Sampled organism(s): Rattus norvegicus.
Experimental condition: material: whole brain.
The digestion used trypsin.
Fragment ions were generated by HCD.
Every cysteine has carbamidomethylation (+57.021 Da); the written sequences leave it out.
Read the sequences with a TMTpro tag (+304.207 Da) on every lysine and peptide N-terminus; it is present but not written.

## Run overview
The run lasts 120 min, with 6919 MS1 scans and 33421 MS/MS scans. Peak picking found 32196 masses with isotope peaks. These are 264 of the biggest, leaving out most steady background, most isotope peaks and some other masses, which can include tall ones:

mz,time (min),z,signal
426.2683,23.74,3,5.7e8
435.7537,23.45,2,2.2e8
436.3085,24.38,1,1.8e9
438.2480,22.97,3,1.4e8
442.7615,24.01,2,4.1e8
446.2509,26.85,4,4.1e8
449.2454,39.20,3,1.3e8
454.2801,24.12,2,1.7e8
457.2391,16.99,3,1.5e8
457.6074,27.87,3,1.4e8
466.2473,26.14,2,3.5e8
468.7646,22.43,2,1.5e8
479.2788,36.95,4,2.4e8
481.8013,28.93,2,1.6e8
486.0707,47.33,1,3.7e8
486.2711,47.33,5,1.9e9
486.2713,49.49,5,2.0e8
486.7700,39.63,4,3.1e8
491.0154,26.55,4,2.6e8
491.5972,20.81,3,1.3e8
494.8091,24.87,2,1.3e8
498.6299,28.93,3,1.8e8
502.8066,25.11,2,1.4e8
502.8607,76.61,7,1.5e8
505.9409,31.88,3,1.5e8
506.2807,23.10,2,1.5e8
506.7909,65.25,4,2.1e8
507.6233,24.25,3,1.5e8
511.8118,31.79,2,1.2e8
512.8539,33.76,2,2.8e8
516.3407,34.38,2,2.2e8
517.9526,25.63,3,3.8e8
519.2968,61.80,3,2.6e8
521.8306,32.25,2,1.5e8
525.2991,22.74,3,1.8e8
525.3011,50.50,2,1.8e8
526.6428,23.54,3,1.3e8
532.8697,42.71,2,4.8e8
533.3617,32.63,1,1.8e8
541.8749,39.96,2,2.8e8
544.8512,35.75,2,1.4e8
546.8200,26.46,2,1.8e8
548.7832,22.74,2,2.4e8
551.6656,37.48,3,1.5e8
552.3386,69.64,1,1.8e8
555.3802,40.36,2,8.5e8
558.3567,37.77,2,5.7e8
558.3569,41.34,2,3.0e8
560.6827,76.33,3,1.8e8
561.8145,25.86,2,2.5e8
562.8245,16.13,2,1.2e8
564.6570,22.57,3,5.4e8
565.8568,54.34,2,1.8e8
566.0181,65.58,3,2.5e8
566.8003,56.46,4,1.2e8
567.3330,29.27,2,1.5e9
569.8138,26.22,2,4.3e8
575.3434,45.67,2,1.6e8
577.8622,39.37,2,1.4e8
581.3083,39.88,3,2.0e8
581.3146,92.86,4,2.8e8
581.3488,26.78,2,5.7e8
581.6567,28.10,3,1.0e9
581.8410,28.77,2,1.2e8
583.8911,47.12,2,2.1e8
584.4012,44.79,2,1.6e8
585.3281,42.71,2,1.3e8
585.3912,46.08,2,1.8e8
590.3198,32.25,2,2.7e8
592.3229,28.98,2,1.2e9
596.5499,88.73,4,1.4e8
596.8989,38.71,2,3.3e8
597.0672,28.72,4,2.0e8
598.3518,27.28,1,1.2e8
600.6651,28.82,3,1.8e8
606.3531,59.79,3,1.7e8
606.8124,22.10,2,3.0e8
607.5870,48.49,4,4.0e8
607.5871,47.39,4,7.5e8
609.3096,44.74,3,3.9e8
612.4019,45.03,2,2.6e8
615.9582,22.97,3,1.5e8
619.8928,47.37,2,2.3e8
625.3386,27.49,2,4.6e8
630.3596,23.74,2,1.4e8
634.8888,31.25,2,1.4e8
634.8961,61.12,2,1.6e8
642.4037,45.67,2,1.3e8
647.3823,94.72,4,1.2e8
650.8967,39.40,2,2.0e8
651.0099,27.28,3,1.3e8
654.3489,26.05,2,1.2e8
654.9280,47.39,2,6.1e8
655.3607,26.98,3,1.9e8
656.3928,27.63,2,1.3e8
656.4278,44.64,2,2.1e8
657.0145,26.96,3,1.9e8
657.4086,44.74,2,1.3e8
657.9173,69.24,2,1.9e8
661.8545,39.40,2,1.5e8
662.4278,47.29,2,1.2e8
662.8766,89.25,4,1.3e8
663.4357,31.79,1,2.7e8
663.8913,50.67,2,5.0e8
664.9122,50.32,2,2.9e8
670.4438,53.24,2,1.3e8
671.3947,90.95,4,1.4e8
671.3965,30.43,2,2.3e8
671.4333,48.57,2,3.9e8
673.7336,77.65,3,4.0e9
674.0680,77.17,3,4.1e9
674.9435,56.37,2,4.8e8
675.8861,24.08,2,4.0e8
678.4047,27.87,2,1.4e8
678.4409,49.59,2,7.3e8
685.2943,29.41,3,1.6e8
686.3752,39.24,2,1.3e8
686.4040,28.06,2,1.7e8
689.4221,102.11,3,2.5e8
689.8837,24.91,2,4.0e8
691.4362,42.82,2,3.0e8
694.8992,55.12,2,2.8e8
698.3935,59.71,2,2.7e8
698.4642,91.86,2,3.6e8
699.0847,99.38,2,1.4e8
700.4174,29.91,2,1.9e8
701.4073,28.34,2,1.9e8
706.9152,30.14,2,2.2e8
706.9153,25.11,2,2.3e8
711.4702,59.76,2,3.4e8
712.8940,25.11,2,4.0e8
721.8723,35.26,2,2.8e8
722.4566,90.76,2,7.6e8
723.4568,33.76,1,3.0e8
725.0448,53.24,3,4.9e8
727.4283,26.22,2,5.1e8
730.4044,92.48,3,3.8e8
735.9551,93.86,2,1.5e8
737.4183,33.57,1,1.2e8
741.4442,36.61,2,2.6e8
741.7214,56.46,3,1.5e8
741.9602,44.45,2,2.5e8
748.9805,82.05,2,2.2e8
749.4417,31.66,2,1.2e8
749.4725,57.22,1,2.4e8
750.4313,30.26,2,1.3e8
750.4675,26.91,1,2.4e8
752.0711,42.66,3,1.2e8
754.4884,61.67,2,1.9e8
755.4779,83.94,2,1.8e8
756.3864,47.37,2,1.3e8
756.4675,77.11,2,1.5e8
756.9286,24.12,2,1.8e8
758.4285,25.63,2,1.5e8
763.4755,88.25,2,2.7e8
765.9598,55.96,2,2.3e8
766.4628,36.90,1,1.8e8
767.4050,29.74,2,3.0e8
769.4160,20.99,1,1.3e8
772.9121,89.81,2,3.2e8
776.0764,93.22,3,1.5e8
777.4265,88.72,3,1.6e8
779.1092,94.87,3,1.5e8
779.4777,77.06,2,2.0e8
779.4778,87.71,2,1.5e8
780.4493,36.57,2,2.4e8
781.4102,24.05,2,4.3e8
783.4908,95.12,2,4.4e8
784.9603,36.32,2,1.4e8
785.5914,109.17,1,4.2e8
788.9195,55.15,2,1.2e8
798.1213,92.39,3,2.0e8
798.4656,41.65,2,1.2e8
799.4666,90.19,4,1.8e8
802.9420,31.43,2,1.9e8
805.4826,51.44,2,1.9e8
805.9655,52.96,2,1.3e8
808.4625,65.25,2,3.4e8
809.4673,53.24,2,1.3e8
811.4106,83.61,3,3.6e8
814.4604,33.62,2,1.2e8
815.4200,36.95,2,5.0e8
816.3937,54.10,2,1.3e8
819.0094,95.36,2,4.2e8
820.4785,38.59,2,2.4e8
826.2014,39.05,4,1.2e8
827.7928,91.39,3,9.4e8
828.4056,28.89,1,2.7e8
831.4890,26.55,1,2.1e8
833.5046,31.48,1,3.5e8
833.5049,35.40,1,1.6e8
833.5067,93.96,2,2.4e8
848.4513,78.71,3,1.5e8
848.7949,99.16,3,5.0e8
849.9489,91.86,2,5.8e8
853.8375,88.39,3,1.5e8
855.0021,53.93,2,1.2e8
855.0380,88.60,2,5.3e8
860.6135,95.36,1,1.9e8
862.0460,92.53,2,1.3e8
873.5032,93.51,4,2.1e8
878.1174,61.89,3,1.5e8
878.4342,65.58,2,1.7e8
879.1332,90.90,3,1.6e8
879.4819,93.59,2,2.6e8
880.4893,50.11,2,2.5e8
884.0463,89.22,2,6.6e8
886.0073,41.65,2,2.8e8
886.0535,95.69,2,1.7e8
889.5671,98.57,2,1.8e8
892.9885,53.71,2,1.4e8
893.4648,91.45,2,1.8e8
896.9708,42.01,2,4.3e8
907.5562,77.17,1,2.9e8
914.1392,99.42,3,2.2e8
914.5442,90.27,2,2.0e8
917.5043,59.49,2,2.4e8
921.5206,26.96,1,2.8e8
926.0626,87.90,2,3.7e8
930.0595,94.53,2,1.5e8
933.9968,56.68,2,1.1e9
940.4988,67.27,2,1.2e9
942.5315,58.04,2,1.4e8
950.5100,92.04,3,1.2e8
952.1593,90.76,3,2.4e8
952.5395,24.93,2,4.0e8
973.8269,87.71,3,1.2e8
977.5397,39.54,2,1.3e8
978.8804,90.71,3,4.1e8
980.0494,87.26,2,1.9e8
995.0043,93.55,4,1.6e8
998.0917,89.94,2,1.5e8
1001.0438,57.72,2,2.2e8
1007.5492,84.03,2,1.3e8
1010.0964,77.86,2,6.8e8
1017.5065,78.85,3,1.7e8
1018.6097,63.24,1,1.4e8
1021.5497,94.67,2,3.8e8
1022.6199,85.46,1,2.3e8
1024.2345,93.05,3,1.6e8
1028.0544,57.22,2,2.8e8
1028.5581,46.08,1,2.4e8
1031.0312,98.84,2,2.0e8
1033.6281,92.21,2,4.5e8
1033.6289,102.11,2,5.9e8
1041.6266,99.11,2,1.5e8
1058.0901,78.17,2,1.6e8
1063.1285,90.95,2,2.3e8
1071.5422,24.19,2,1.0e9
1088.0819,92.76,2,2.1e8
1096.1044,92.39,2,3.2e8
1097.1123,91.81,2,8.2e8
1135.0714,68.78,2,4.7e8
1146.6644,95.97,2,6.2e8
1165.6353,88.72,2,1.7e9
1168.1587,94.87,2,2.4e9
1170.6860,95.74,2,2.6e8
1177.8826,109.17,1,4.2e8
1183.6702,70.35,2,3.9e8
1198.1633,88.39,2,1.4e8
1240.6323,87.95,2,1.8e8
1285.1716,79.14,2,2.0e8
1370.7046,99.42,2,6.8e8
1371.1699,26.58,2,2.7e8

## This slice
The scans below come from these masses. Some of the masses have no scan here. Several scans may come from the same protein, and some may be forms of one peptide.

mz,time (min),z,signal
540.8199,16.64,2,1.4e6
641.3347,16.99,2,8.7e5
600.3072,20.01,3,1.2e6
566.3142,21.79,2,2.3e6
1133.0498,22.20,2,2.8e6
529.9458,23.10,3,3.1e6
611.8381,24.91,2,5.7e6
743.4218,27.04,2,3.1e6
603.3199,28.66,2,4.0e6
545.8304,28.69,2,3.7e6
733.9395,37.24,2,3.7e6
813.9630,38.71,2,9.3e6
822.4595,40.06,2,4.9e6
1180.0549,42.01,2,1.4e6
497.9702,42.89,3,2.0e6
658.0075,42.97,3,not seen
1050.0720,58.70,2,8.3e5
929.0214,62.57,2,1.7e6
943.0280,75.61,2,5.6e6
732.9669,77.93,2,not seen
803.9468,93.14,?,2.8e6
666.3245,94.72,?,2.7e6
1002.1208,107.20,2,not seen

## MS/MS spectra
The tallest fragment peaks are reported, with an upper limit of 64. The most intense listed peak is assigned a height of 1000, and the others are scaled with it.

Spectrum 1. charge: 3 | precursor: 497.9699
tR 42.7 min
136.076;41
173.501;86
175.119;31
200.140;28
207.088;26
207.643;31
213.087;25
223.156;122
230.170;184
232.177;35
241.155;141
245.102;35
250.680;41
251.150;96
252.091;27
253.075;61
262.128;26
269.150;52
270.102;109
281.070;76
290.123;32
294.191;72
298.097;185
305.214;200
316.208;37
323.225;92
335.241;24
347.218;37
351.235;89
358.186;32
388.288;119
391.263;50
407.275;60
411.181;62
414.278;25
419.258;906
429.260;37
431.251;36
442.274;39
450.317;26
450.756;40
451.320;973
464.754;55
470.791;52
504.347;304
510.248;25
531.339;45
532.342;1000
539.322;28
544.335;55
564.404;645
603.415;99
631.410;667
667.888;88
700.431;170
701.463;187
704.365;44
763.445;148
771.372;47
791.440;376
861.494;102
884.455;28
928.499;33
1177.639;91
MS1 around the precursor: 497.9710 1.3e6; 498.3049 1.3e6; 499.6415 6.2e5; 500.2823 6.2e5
Proposed sequence: NLVCHLK
Confidence: 99%
Source protein: Interferon-induced GTP-binding protein Mx2 (Mx2, P18589) (or a close relative)
Annotated peaks: {"451.320": "y_1", "564.404": "y_2", "701.463": "y_3", "351.235": "y_3^2+", "861.494": "y_4", "431.251": "y_4^2+", "419.258": "b_1", "532.342": "b_2", "631.410": "b_3", "791.440": "b_4", "928.499": "b_5", "464.754": "b_5^2+", "391.263": "a_1", "504.347": "a_2", "603.415": "a_3", "763.445": "a_4", "223.156": "internal HL-CO", "251.150": "internal HL", "270.102": "internal CH-CO", "298.097": "internal CH", "411.181": "internal CHL", "510.248": "internal LVCH", "305.214": "intact tag"}

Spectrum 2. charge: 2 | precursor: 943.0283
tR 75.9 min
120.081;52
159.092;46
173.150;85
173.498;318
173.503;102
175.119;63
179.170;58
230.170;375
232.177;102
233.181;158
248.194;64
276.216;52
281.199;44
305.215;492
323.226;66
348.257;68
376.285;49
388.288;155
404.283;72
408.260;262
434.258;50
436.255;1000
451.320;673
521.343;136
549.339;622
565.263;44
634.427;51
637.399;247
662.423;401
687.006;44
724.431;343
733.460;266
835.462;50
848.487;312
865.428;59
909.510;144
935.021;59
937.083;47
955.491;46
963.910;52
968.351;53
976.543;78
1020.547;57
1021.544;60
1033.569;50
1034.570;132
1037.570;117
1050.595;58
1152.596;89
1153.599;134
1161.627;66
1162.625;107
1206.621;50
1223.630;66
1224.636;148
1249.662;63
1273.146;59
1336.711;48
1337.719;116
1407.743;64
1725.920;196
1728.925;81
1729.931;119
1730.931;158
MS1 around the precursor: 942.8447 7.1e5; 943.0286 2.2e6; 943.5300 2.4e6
Proposed sequence: MLLADQGQSWK
Confidence: 99%
Source protein: Glutathione S-transferase P (Atad1, Q7TP35)
Annotated peaks: {"451.320": "y_1", "637.399": "y_2", "724.431": "y_3", "909.510": "y_5", "1037.570": "y_6", "1152.596": "y_7", "1223.630": "y_8", "1336.711": "y_9", "436.255": "b_1", "549.339": "b_2", "662.423": "b_3", "733.460": "b_4", "848.487": "b_5", "976.543": "b_6", "1033.569": "b_7", "1161.627": "b_8", "835.462": "y_4-NH3", "1020.547": "y_6-NH3", "408.260": "a_1", "521.343": "a_2", "634.427": "a_3", "159.092": "immonium W", "305.215": "intact tag", "1021.544": "y_6-NH3 M+1"}

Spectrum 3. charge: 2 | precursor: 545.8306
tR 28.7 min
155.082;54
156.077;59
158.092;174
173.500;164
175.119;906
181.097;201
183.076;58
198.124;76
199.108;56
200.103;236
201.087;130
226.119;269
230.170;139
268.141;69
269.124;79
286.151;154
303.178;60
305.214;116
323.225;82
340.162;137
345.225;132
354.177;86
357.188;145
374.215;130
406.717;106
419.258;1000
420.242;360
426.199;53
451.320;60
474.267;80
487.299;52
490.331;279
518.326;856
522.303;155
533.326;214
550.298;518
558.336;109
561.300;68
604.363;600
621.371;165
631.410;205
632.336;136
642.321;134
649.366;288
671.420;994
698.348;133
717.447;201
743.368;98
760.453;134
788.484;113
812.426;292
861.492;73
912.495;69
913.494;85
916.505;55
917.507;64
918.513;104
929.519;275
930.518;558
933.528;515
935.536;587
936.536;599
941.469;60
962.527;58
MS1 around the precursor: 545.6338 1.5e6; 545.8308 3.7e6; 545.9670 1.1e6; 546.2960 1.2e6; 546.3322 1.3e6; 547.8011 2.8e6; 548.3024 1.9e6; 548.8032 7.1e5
Proposed sequence: DIAIAQR
Confidence: 99%
Source protein: MORC family CW-type zinc finger 2 (Morc2, A0A0G2JWF7)
Annotated peaks: {"175.119": "y_1", "303.178": "y_2", "374.215": "y_3", "487.299": "y_4", "558.336": "y_5", "671.420": "y_6", "420.242": "b_1", "533.326": "b_2", "604.363": "b_3", "717.447": "b_4", "788.484": "b_5", "158.092": "y_1-NH3", "286.151": "y_2-NH3", "357.188": "y_3-NH3", "305.214": "intact tag"}

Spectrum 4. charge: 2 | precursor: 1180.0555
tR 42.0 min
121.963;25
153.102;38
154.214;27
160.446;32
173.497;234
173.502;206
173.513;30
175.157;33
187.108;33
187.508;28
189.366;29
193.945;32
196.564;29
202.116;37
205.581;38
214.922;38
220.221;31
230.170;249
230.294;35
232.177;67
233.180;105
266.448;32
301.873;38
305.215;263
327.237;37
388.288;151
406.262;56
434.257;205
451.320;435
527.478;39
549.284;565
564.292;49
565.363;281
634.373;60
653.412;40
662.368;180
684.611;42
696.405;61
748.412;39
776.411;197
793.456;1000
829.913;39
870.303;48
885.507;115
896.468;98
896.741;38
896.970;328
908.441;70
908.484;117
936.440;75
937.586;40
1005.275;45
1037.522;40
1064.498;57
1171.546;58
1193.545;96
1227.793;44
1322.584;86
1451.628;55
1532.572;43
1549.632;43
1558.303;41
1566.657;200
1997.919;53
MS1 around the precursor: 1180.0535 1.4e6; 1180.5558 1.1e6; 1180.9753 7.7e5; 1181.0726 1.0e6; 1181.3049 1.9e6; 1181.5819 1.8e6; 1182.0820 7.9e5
Proposed sequence: EDLNCQEEEDPMNK
Confidence: 99%
Source protein: Eukaryotic translation initiation factor 3 subunit G (Eif3g, Q5RK09)
Annotated peaks: {"451.320": "y_1", "565.363": "y_2", "696.405": "y_3", "793.456": "y_4", "908.484": "y_5", "1037.522": "y_6", "434.257": "b_1", "549.284": "b_2", "662.368": "b_3", "776.411": "b_4", "936.440": "b_5", "1064.498": "b_6", "1193.545": "b_7", "1322.584": "b_8", "1451.628": "b_9", "1566.657": "b_10", "1549.632": "b_10-NH3", "406.262": "a_1", "634.373": "a_3", "748.412": "a_4", "908.441": "a_5", "1171.546": "precursor-NH3^2+", "305.215": "intact tag"}

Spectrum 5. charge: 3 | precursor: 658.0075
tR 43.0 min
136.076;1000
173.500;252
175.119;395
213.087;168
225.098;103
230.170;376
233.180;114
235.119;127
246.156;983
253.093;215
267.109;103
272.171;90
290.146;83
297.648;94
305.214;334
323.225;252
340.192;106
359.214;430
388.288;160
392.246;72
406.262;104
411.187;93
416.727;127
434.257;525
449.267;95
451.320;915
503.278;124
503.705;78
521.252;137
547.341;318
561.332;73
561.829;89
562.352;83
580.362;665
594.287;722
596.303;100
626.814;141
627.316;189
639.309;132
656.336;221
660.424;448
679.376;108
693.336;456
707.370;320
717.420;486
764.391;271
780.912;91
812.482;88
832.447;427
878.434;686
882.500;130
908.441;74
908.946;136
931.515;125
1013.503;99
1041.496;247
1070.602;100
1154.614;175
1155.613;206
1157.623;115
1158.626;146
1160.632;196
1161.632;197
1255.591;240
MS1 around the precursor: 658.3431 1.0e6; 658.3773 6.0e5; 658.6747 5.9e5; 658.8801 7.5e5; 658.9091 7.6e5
Proposed sequence: ECIGNYVDHEK
Confidence: 99%
Source protein: Voltage-dependent R-type calcium channel subunit alpha-1E (Cacna1e, Q07652)
Annotated peaks: {"451.320": "y_1", "580.362": "y_2", "717.420": "y_3", "359.214": "y_3^2+", "832.447": "y_4", "416.727": "y_4^2+", "931.515": "y_5", "434.257": "b_1", "594.287": "b_2", "707.370": "b_3", "764.391": "b_4", "878.434": "b_5", "1041.496": "b_6", "1255.591": "b_8", "562.352": "y_2-H2O", "596.303": "y_7-NH3^2+", "406.262": "a_1", "679.376": "a_3", "1013.503": "a_6", "225.098": "internal DH-CO", "253.093": "internal DH", "267.109": "internal HE", "136.076": "immonium Y", "305.214": "intact tag"}
Likely co-fragmented peptide: ELLPPTDAR/2 at m/z 658.38, with y_1 175.119, y_2 246.156, b_2 547.341, y_6 656.336, b_3 660.424, y_8 882.500, b_7 1070.602

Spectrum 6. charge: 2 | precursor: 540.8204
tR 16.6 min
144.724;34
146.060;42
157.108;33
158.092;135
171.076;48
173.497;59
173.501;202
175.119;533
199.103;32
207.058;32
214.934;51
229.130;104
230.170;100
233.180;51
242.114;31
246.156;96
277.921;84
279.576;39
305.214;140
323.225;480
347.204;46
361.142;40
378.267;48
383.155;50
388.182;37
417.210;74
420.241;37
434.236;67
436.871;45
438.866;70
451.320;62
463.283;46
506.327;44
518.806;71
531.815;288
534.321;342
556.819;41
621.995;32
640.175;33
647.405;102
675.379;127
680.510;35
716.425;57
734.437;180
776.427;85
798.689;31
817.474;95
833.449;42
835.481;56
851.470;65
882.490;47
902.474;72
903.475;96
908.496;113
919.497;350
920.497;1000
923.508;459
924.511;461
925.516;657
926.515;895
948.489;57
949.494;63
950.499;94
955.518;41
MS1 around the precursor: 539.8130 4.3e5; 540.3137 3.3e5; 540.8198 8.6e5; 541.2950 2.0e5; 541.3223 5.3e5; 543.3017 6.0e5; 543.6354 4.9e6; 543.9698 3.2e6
Proposed sequence: TGAISTAR
Confidence: 99%
Source protein: Sulfite oxidase, mitochondrial (Suox, Q07116)
Annotated peaks: {"175.119": "y_1", "246.156": "y_2", "347.204": "y_3", "434.236": "y_4", "675.379": "y_7", "463.283": "b_2", "534.321": "b_3", "647.405": "b_4", "734.437": "b_5", "835.481": "b_6", "157.108": "y_1-H2O", "158.092": "y_1-NH3", "229.130": "y_2-NH3", "417.210": "y_4-NH3", "716.425": "b_5-H2O", "817.474": "b_6-H2O", "378.267": "a_1", "506.327": "a_3", "531.815": "precursor-H2O^2+", "305.214": "intact tag"}

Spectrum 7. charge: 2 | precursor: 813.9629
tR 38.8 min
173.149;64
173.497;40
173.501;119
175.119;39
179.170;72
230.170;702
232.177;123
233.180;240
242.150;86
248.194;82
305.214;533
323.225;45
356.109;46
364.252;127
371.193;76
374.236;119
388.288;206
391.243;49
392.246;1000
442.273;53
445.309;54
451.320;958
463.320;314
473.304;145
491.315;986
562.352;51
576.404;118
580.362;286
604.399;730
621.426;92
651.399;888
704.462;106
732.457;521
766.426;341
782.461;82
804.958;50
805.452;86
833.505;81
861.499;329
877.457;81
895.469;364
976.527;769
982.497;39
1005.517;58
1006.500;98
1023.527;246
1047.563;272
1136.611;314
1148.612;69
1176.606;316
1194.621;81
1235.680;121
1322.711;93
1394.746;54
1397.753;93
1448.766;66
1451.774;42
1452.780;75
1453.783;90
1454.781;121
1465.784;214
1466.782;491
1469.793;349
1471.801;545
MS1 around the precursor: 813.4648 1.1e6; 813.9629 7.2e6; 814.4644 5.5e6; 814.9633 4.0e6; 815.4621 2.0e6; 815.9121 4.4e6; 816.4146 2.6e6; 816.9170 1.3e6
Proposed sequence: SVLQEDAEK
Confidence: 99%
Source protein: Rab GTPase-binding effector protein 1 (Rabep1, O35550)
Annotated peaks: {"451.320": "y_1", "580.362": "y_2", "651.399": "y_3", "766.426": "y_4", "895.469": "y_5", "1023.527": "y_6", "1136.611": "y_7", "1235.680": "y_8", "392.246": "b_1", "491.315": "b_2", "604.399": "b_3", "732.457": "b_4", "861.499": "b_5", "976.527": "b_6", "1047.563": "b_7", "1176.606": "b_8", "562.352": "y_2-H2O", "877.457": "y_5-H2O", "1005.517": "y_6-H2O", "1006.500": "y_6-NH3", "473.304": "b_2-H2O", "364.252": "a_1", "463.320": "a_2", "576.404": "a_3", "704.462": "a_4", "833.505": "a_5", "1148.612": "a_8", "804.958": "precursor-H2O^2+", "805.452": "precursor-NH3^2+", "242.150": "internal LQ", "371.193": "internal LQE", "305.214": "intact tag"}

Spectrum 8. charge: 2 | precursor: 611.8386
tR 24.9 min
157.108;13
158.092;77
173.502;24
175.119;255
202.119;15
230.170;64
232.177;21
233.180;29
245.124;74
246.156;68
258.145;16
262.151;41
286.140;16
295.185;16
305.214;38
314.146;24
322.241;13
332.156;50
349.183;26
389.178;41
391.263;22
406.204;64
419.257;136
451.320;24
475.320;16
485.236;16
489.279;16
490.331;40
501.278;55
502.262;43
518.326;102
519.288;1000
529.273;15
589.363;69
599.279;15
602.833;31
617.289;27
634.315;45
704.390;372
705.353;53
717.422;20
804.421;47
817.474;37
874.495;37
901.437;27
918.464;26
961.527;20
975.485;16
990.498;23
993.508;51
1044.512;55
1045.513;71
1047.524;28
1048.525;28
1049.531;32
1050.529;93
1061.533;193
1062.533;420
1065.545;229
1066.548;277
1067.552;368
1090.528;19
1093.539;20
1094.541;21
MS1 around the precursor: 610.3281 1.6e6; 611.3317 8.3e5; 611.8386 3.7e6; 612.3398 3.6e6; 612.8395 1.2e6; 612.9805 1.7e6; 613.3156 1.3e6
Proposed sequence: NVADLGSSR
Confidence: 99%
Source protein: Protein transport protein sec16 (Sec16a, A0A8I5ZTA3)
Annotated peaks: {"175.119": "y_1", "262.151": "y_2", "349.183": "y_3", "406.204": "y_4", "519.288": "y_5", "634.315": "y_6", "705.353": "y_7", "804.421": "y_8", "419.257": "b_1", "518.326": "b_2", "589.363": "b_3", "704.390": "b_4", "817.474": "b_5", "874.495": "b_6", "961.527": "b_7", "157.108": "y_1-H2O", "158.092": "y_1-NH3", "245.124": "y_2-NH3", "332.156": "y_3-NH3", "389.178": "y_4-NH3", "501.278": "y_5-H2O", "502.262": "y_5-NH3", "617.289": "y_6-NH3", "391.263": "a_1", "490.331": "a_2", "602.833": "precursor-H2O^2+", "258.145": "internal LGS", "286.140": "internal VAD", "305.214": "intact tag"}

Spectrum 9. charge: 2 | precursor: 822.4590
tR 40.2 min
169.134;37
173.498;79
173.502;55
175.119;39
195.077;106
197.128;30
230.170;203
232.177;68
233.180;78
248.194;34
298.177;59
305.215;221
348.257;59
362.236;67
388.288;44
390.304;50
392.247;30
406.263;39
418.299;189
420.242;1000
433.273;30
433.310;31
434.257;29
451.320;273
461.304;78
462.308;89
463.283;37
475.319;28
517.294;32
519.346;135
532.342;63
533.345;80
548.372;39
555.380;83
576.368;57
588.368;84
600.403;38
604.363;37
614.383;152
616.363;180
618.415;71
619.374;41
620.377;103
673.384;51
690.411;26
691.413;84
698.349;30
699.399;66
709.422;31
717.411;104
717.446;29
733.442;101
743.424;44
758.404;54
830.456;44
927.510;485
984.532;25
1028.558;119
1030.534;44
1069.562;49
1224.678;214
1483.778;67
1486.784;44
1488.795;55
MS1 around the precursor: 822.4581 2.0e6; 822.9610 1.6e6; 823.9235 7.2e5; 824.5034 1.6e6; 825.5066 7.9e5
Proposed sequence: DPVTPSEYK
Confidence: 99%
Source protein: Phosphatidylinositol transfer protein, membrane-associated 2 (Pitpnm2, A0A8I6AUE0)
Annotated peaks: {"451.320": "y_1", "614.383": "y_2", "743.424": "y_3", "830.456": "y_4", "927.510": "y_5", "1028.558": "y_6", "1224.678": "y_8", "420.242": "b_1", "517.294": "b_2", "616.363": "b_3", "717.411": "b_4", "1030.534": "b_7", "433.310": "y_1-H2O", "699.399": "b_4-H2O", "392.247": "a_1", "588.368": "a_3", "169.134": "internal PV-CO", "197.128": "internal PV", "298.177": "internal PVT", "305.215": "intact tag"}

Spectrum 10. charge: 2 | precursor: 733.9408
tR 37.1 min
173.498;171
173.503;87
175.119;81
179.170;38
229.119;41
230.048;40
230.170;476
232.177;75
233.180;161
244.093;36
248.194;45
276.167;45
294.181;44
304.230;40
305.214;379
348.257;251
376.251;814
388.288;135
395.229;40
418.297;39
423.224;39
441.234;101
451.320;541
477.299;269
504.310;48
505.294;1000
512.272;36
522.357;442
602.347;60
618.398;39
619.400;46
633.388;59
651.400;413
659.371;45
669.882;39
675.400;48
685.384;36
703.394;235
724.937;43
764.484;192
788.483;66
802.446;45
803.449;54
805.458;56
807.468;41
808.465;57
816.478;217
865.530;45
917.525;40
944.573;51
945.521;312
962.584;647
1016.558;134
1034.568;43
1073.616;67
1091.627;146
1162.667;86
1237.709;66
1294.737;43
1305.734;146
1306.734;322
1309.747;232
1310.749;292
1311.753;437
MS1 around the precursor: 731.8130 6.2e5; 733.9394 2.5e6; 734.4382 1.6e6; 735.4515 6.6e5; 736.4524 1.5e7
Proposed sequence: AEPTLEAK
Confidence: 99%
Source protein: Protein transport protein sec16 (Sec16a, A0A8I5ZTA3)
Annotated peaks: {"451.320": "y_1", "522.357": "y_2", "651.400": "y_3", "764.484": "y_4", "865.530": "y_5", "962.584": "y_6", "1091.627": "y_7", "376.251": "b_1", "505.294": "b_2", "602.347": "b_3", "703.394": "b_4", "816.478": "b_5", "945.521": "b_6", "1016.558": "b_7", "633.388": "y_3-H2O", "944.573": "y_6-H2O", "1073.616": "y_7-H2O", "685.384": "b_4-H2O", "348.257": "a_1", "477.299": "a_2", "675.400": "a_4", "788.483": "a_5", "917.525": "a_6", "724.937": "precursor-H2O^2+", "441.234": "internal EPTL", "512.272": "internal PTLEA", "305.214": "intact tag"}

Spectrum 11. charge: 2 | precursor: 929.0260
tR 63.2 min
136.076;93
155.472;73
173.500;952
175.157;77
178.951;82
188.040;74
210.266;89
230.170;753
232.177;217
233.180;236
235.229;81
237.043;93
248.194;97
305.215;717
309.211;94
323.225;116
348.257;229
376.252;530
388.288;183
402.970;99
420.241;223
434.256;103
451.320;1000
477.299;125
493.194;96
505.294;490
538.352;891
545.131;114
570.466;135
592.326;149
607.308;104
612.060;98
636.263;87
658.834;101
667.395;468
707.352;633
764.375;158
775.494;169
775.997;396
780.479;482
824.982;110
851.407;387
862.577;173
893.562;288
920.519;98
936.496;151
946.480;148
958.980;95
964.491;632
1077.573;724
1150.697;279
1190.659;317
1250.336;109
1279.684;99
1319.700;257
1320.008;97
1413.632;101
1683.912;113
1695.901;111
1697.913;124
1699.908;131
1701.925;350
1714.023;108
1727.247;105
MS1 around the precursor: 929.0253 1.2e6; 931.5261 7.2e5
Proposed sequence: AESDGSLLLESK
Confidence: 99%
Source protein: SMEK homolog 1 (Ppp4r3a, A0A8I6AS21)
Annotated peaks: {"451.320": "y_1", "538.352": "y_2", "667.395": "y_3", "780.479": "y_4", "893.562": "y_5", "1150.697": "y_8", "376.252": "b_1", "505.294": "b_2", "592.326": "b_3", "707.352": "b_4", "764.375": "b_5", "851.407": "b_6", "964.491": "b_7", "1077.573": "b_8", "1190.659": "b_9", "1319.700": "b_10", "946.480": "b_7-H2O", "348.257": "a_1", "477.299": "a_2", "936.496": "a_7", "920.519": "precursor-NH3^2+", "305.215": "intact tag"}

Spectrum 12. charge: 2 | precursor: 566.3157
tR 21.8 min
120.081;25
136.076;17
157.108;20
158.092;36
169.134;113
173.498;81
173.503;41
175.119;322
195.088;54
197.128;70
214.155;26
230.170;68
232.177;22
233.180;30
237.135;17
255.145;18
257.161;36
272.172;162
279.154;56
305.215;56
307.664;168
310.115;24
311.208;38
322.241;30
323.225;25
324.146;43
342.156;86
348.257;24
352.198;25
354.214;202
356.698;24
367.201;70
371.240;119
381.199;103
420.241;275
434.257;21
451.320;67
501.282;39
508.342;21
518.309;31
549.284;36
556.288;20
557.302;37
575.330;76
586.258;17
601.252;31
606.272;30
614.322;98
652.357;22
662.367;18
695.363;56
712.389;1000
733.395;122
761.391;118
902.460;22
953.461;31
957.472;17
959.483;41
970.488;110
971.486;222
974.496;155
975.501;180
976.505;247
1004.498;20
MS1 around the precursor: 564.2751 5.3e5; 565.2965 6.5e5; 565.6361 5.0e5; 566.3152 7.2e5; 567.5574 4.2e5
Proposed sequence: DHGFPVR
Confidence: 95%
Source protein: Sulfite oxidase, mitochondrial (Suox, Q07116)
Annotated peaks: {"175.119": "y_1", "371.240": "y_3", "518.309": "y_4", "575.330": "y_5", "712.389": "y_6", "356.698": "y_6^2+", "420.241": "b_1", "557.302": "b_2", "614.322": "b_3", "761.391": "b_4", "381.199": "b_4^2+", "157.108": "y_1-H2O", "158.092": "y_1-NH3", "257.161": "y_2-NH3", "354.214": "y_3-NH3", "501.282": "y_4-NH3", "695.363": "y_6-NH3", "733.395": "a_4", "169.134": "internal PV-CO", "195.088": "internal HG", "197.128": "internal PV", "342.156": "internal HGF", "120.081": "immonium F", "305.215": "intact tag"}

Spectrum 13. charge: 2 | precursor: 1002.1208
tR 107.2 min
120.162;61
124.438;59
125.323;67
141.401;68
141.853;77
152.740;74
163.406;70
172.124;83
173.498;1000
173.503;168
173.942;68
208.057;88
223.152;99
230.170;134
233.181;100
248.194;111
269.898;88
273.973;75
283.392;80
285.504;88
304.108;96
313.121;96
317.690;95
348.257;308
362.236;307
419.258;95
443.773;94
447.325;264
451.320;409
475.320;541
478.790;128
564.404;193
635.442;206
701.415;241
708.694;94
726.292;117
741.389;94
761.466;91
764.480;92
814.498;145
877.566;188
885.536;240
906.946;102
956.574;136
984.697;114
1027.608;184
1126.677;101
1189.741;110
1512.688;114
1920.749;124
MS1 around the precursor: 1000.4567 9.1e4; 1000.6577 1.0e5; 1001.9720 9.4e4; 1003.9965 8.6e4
Proposed sequence: GLPEIAAAVLEALK
Confidence: 99%
Source protein: Probable gluconokinase (Idnk, Q32PY9)
Annotated peaks: {"451.320": "y_1", "564.404": "y_2", "635.442": "y_3", "764.480": "y_4", "877.566": "y_5", "1189.741": "y_9", "362.236": "b_1", "475.320": "b_2", "701.415": "b_4", "814.498": "b_5", "885.536": "b_6", "956.574": "b_7", "1027.608": "b_8", "1126.677": "b_9", "447.325": "a_2"}

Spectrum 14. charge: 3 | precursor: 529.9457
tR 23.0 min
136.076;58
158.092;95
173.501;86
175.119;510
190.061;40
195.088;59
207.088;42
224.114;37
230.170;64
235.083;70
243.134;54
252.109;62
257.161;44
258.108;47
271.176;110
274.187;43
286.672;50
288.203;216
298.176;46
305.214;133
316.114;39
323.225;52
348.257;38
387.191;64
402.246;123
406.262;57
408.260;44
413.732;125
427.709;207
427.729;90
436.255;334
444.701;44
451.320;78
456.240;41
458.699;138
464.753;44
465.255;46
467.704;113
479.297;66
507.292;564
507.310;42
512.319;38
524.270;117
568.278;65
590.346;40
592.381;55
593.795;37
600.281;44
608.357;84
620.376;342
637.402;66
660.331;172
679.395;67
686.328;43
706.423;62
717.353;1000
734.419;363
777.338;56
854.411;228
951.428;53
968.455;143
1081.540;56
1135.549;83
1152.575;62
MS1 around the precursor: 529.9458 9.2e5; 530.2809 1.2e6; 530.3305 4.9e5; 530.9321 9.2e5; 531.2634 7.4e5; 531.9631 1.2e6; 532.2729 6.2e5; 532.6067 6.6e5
Proposed sequence: MALNHGEEQVR
Confidence: 99%
Source protein: Phosphoglycerate mutase (Bpgm, Q7TP58)
Annotated peaks: {"175.119": "y_1", "274.187": "y_2", "402.246": "y_3", "660.331": "y_5", "717.353": "y_6", "854.411": "y_7", "427.709": "y_7^2+", "968.455": "y_8", "1081.540": "y_9", "1152.575": "y_10", "436.255": "b_1", "507.292": "b_2", "620.376": "b_3", "734.419": "b_4", "464.753": "b_6^2+", "593.795": "b_8^2+", "158.092": "y_1-NH3", "257.161": "y_2-NH3", "951.428": "y_8-NH3", "1135.549": "y_10-NH3", "568.278": "y_10-NH3^2+", "427.729": "b_5-NH3^2+", "456.240": "b_6-NH3^2+", "408.260": "a_1", "479.297": "a_2", "592.381": "a_3", "706.423": "a_4", "524.270": "precursor-NH3^3+", "195.088": "internal HG", "224.114": "internal NH-CO", "252.109": "internal NH", "258.108": "internal EQ", "316.114": "internal GEE", "305.214": "intact tag", "465.255": "b_6^2+ M+1"}

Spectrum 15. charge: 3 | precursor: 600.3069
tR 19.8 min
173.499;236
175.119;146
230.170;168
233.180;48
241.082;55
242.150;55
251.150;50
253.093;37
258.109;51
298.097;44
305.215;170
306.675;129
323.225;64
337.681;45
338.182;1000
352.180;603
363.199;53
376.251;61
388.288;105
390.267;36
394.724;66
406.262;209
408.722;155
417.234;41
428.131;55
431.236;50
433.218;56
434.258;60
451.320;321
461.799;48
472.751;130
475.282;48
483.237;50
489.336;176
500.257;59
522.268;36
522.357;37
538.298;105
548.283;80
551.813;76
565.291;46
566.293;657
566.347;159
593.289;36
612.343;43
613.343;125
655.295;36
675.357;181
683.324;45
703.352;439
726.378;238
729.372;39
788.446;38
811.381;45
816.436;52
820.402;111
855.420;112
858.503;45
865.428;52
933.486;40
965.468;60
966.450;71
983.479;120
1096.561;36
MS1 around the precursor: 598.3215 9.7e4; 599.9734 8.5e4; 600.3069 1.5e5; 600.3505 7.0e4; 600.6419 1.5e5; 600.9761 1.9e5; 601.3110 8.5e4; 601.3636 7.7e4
Proposed sequence: TCHIQECDK
Confidence: 99%
Source protein: Thrombospondin-1 (Thbs1, A0A0G2JV24)
Annotated peaks: {"451.320": "y_1", "566.347": "y_2", "726.378": "y_3", "855.420": "y_4", "983.479": "y_5", "1096.561": "y_6", "406.262": "b_1", "566.293": "b_2", "703.352": "b_3", "352.180": "b_3^2+", "816.436": "b_4", "408.722": "b_4^2+", "472.751": "b_5^2+", "965.468": "y_5-H2O", "966.450": "y_5-NH3", "483.237": "y_5-H2O^2+", "548.283": "b_2-H2O", "538.298": "a_2", "675.357": "a_3", "788.446": "a_4", "242.150": "internal IQ", "251.150": "internal HI", "258.109": "internal QE", "298.097": "internal CH", "305.215": "intact tag"}
Likely co-fragmented peptide: EEQELHDIHSTR/3 at m/z 599.97, with y_1 175.119, y_3 363.199, y_4 500.257, y_5 613.343, b_4 820.402, y_7 865.428, b_5 933.486

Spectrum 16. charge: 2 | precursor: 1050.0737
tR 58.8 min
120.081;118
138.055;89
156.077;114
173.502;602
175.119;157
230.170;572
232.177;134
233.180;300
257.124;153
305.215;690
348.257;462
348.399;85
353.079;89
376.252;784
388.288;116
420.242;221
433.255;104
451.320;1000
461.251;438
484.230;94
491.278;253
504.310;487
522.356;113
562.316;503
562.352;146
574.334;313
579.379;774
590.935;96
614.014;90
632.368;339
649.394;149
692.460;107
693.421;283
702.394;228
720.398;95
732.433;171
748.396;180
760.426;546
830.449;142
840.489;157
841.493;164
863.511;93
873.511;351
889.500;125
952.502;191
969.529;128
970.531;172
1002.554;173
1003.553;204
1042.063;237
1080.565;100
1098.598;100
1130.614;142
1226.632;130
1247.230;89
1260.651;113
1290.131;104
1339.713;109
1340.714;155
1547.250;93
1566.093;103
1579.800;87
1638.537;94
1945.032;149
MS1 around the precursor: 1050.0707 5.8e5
Proposed sequence: AQQQLEQEFNQK
Confidence: 99%
Source protein: Rab GTPase-binding effector protein 1 (Rabep1, O35550)
Annotated peaks: {"451.320": "y_1", "579.379": "y_2", "693.421": "y_3", "840.489": "y_4", "969.529": "y_5", "1226.632": "y_7", "1339.713": "y_8", "376.252": "b_1", "504.310": "b_2", "632.368": "b_3", "760.426": "b_4", "873.511": "b_5", "1002.554": "b_6", "1130.614": "b_7", "562.352": "y_2-NH3", "952.502": "y_5-NH3", "1080.565": "y_6-NH3", "348.257": "a_1", "732.433": "a_4", "257.124": "internal QQ", "120.081": "immonium F", "305.215": "intact tag", "841.493": "y_4 M+1", "1003.553": "b_6 M+1", "1340.714": "y_8 M+1"}

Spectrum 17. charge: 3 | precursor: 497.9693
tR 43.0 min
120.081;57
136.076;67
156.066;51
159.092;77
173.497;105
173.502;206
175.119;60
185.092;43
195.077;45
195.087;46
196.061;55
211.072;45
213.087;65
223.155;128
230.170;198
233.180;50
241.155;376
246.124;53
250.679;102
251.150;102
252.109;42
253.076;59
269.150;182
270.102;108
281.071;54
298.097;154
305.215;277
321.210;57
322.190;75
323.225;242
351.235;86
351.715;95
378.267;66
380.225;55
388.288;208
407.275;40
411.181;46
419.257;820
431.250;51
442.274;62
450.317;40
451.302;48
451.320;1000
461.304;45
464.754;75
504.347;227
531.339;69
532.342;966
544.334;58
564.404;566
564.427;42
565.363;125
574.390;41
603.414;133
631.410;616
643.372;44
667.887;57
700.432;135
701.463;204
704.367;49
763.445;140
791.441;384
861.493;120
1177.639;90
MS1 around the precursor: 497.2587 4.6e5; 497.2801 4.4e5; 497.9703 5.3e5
The same precursor as scan 1 and at about the same time. The peaks in common include that scan's b_4, b_5^2+, y_1, y_2, y_3, y_3^2+, y_4 and y_4^2+.
Proposed sequence: NLVCHLK
Confidence: 99%
Source protein: Interferon-induced GTP-binding protein Mx2 (Mx2, P18589) (or a close relative)
Annotated peaks: {"451.320": "y_1", "564.404": "y_2", "701.463": "y_3", "351.235": "y_3^2+", "861.493": "y_4", "431.250": "y_4^2+", "419.257": "b_1", "532.342": "b_2", "631.410": "b_3", "791.441": "b_4", "464.754": "b_5^2+", "504.347": "a_2", "603.414": "a_3", "763.445": "a_4", "223.155": "internal HL-CO", "251.150": "internal HL", "270.102": "internal CH-CO", "298.097": "internal CH", "411.181": "internal CHL", "305.215": "intact tag"}

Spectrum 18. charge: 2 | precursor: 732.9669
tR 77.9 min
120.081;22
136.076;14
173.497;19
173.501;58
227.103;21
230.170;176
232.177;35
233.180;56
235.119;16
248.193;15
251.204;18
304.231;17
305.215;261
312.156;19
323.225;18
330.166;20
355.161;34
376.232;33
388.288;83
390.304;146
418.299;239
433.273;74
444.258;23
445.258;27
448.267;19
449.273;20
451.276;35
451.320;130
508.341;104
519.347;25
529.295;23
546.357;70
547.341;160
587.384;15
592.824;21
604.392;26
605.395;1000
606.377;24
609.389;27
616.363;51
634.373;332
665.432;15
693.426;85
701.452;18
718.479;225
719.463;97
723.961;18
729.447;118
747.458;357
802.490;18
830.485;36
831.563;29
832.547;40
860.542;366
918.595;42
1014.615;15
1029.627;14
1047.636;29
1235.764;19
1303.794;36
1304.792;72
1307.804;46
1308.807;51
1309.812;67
Proposed sequence: IESILPGK
Confidence: 99%
Source protein: FAD-dependent oxidoreductase domain-containing protein 1 (Foxred1, A6JYJ8)
Annotated peaks: {"451.320": "y_1", "508.341": "y_2", "605.395": "y_3", "718.479": "y_4", "831.563": "y_5", "918.595": "y_6", "1047.636": "y_7", "418.299": "b_1", "547.341": "b_2", "634.373": "b_3", "747.458": "b_4", "860.542": "b_5", "1014.615": "b_7", "587.384": "y_3-H2O", "701.452": "y_4-NH3", "1029.627": "y_7-H2O", "616.363": "b_3-H2O", "729.447": "b_4-H2O", "390.304": "a_1", "519.347": "a_2", "606.377": "a_3", "719.463": "a_4", "832.547": "a_5", "723.961": "precursor-H2O^2+", "312.156": "internal ESI-H2O", "330.166": "internal ESI", "305.215": "intact tag"}

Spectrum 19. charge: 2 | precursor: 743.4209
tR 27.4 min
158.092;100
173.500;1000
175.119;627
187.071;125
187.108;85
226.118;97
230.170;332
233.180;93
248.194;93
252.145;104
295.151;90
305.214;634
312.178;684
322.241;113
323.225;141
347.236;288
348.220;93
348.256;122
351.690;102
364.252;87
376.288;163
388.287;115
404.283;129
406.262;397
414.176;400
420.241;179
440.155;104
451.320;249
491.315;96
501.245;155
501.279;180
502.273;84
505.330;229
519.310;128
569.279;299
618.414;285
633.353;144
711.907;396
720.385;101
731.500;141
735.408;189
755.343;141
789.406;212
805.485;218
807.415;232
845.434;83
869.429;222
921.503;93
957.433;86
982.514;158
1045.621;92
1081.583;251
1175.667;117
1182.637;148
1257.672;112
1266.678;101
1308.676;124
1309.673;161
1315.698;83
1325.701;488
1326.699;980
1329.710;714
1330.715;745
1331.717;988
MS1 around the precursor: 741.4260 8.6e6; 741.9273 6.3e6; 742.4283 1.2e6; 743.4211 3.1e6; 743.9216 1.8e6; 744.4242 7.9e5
Proposed sequence: TVIIGEQEHR
Confidence: 99%
Source protein: Caytaxin (Atcay, Q1M168)
Annotated peaks: {"175.119": "y_1", "312.178": "y_2", "569.279": "y_4", "755.343": "y_6", "406.262": "b_1", "505.330": "b_2", "618.414": "b_3", "731.500": "b_4", "1045.621": "b_7", "158.092": "y_1-NH3", "295.151": "y_2-NH3", "305.214": "intact tag"}

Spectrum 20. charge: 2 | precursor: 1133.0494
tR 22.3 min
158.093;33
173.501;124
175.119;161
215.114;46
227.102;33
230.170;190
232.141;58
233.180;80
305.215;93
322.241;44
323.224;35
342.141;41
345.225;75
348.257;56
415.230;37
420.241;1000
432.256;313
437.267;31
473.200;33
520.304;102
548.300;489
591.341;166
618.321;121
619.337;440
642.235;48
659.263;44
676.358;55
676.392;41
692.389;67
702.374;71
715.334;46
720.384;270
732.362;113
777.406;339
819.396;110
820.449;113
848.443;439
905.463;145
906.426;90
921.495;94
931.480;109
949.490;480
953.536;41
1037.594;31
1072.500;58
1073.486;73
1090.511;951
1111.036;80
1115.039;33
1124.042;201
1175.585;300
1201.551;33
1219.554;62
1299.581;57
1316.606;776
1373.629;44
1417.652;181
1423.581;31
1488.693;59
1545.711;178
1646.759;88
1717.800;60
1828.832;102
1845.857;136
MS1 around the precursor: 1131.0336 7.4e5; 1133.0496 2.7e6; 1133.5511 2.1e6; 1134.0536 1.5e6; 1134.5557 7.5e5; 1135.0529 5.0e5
Proposed sequence: DQATGATPEPSSSNGESLGR
Confidence: 99%
Source protein: Phosphatidylinositol transfer protein, membrane-associated 2 (Pitpnm2, A0A8I6AUE0)
Annotated peaks: {"175.119": "y_1", "232.141": "y_2", "345.225": "y_3", "432.256": "y_4", "618.321": "y_6", "732.362": "y_7", "819.396": "y_8", "906.426": "y_9", "1090.511": "y_11", "1219.554": "y_12", "1316.606": "y_13", "1417.652": "y_14", "1488.693": "y_15", "1545.711": "y_16", "1646.759": "y_17", "1717.800": "y_18", "1845.857": "y_19", "420.241": "b_1", "548.300": "b_2", "619.337": "b_3", "720.384": "b_4", "777.406": "b_5", "848.443": "b_6", "949.490": "b_7", "1175.585": "b_9", "158.093": "y_1-NH3", "215.114": "y_2-NH3", "415.230": "y_4-NH3", "715.334": "y_7-NH3", "1072.500": "y_11-H2O", "1073.486": "y_11-NH3", "1201.551": "y_12-H2O", "1299.581": "y_13-NH3", "1828.832": "y_19-NH3", "702.374": "b_4-H2O", "931.480": "b_7-H2O", "520.304": "a_2", "591.341": "a_3", "692.389": "a_4", "820.449": "a_6", "921.495": "a_7", "1124.042": "precursor-H2O^2+", "227.102": "internal PE", "473.200": "internal PSSSN", "305.215": "intact tag"}

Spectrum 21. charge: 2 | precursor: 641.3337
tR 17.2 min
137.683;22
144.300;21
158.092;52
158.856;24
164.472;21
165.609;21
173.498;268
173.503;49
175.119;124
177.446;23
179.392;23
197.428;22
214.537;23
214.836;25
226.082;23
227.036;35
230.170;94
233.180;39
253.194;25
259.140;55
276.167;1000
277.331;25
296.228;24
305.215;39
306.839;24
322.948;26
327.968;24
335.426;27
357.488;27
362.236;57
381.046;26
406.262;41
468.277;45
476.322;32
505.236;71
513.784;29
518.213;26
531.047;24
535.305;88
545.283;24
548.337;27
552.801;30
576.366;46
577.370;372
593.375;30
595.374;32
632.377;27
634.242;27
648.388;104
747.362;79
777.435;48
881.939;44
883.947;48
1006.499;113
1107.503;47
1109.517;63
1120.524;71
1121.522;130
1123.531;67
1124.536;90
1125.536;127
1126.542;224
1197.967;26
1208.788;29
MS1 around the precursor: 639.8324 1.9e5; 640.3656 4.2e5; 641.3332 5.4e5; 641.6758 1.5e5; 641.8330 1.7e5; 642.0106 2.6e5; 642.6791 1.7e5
Proposed sequence: TEIENDTR
Confidence: 98%
Source protein: Ubiquitin carboxyl-terminal hydrolase 25 (Usp25, A0A8I5ZPF8)
Annotated peaks: {"175.119": "y_1", "276.167": "y_2", "505.236": "y_4", "747.362": "y_6", "406.262": "b_1", "535.305": "b_2", "648.388": "b_3", "777.435": "b_4", "1006.499": "b_6", "158.092": "y_1-NH3", "259.140": "y_2-NH3", "305.215": "intact tag"}

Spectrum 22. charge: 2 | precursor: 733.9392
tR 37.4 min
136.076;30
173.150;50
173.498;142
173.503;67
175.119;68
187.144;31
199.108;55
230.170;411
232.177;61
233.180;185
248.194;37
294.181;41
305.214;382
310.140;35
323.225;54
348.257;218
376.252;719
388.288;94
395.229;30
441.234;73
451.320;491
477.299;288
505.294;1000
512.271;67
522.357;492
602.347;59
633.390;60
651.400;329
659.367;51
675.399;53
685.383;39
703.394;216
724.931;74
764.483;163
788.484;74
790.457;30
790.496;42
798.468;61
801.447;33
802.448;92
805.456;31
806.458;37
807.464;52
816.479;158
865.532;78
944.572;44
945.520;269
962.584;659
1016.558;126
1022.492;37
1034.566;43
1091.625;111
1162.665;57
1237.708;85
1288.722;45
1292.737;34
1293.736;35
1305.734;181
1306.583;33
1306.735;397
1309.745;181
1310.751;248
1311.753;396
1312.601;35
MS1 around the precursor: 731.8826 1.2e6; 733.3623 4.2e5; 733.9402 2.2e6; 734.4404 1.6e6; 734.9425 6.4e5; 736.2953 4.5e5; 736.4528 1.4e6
Same precursor as scan 10 and at about the same time. Shared peaks include that scan's b_7, y_1, y_2, y_3, y_4, y_5, y_6 and y_7.
Proposed sequence: AEPTLEAK
Confidence: 99%
Source protein: Protein transport protein sec16 (Sec16a, A0A8I5ZTA3)
Annotated peaks: {"451.320": "y_1", "522.357": "y_2", "651.400": "y_3", "764.483": "y_4", "865.532": "y_5", "962.584": "y_6", "1091.625": "y_7", "376.252": "b_1", "505.294": "b_2", "602.347": "b_3", "703.394": "b_4", "816.479": "b_5", "945.520": "b_6", "1016.558": "b_7", "633.390": "y_3-H2O", "944.572": "y_6-H2O", "685.383": "b_4-H2O", "798.468": "b_5-H2O", "348.257": "a_1", "477.299": "a_2", "675.399": "a_4", "788.484": "a_5", "724.931": "precursor-H2O^2+", "199.108": "internal PT", "441.234": "internal EPTL", "512.271": "internal PTLEA", "305.214": "intact tag"}

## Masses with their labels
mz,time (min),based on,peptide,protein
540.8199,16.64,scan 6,TGAISTAR,Suox
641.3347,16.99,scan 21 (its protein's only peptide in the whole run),TEIENDTR,Usp25 (rests on one peptide)
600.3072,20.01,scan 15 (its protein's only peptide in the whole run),TCHIQECDK,Thbs1 (rests on one peptide)
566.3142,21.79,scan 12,DHGFPVR,Suox
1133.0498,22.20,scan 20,DQATGATPEPSSSNGESLGR,Pitpnm2
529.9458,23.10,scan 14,MALNHGEEQVR,Bpgm
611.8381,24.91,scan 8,NVADLGSSR,Sec16a
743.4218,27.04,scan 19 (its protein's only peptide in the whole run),TVIIGEQEHR,Atcay (rests on one peptide)
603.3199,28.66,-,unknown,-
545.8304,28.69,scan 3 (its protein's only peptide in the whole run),DIAIAQR,Morc2 (rests on one peptide)
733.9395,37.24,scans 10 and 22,AEPTLEAK,Sec16a
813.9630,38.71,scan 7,SVLQEDAEK,Rabep1
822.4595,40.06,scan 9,DPVTPSEYK,Pitpnm2
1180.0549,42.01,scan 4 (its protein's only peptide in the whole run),EDLNCQEEEDPMNK,Eif3g (rests on one peptide)
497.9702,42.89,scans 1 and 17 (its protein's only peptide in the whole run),NLVCHLK,Mx2 (or a close relative) (rests on one peptide)
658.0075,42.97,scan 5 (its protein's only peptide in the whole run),ECIGNYVDHEK,Cacna1e (rests on one peptide)
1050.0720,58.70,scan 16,AQQQLEQEFNQK,Rabep1
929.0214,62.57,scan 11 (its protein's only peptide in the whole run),AESDGSLLLESK,Ppp4r3a (rests on one peptide)
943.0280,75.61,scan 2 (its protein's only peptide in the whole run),MLLADQGQSWK,Atad1 (rests on one peptide)
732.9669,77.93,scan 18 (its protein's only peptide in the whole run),IESILPGK,Foxred1 (rests on one peptide)
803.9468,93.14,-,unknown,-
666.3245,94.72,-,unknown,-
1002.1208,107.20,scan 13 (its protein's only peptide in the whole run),GLPEIAAAVLEALK,Idnk (rests on one peptide)

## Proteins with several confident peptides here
- Scans 6 and 12: 2 peptides of Sulfite oxidase, mitochondrial (Suox, Q07116). These scans cover residues 286-293 and 361-367 of its 546 residues.
- Scans 7 and 16: 2 peptides of Rab GTPase-binding effector protein 1 (Rabep1, O35550). These scans cover residues 31-42 and 246-254 of its 862 residues.
- Scans 8, 10 and 22: 2 peptides of Protein transport protein sec16 (Sec16a, A0A8I5ZTA3). These scans cover residues 2058-2066 and 2265-2272 of its 2366 residues.
- Scans 9 and 20: 2 peptides of Phosphatidylinositol transfer protein, membrane-associated 2 (Pitpnm2, A0A8I6AUE0). These scans cover residues 146-154 and 276-295 of its 1385 residues.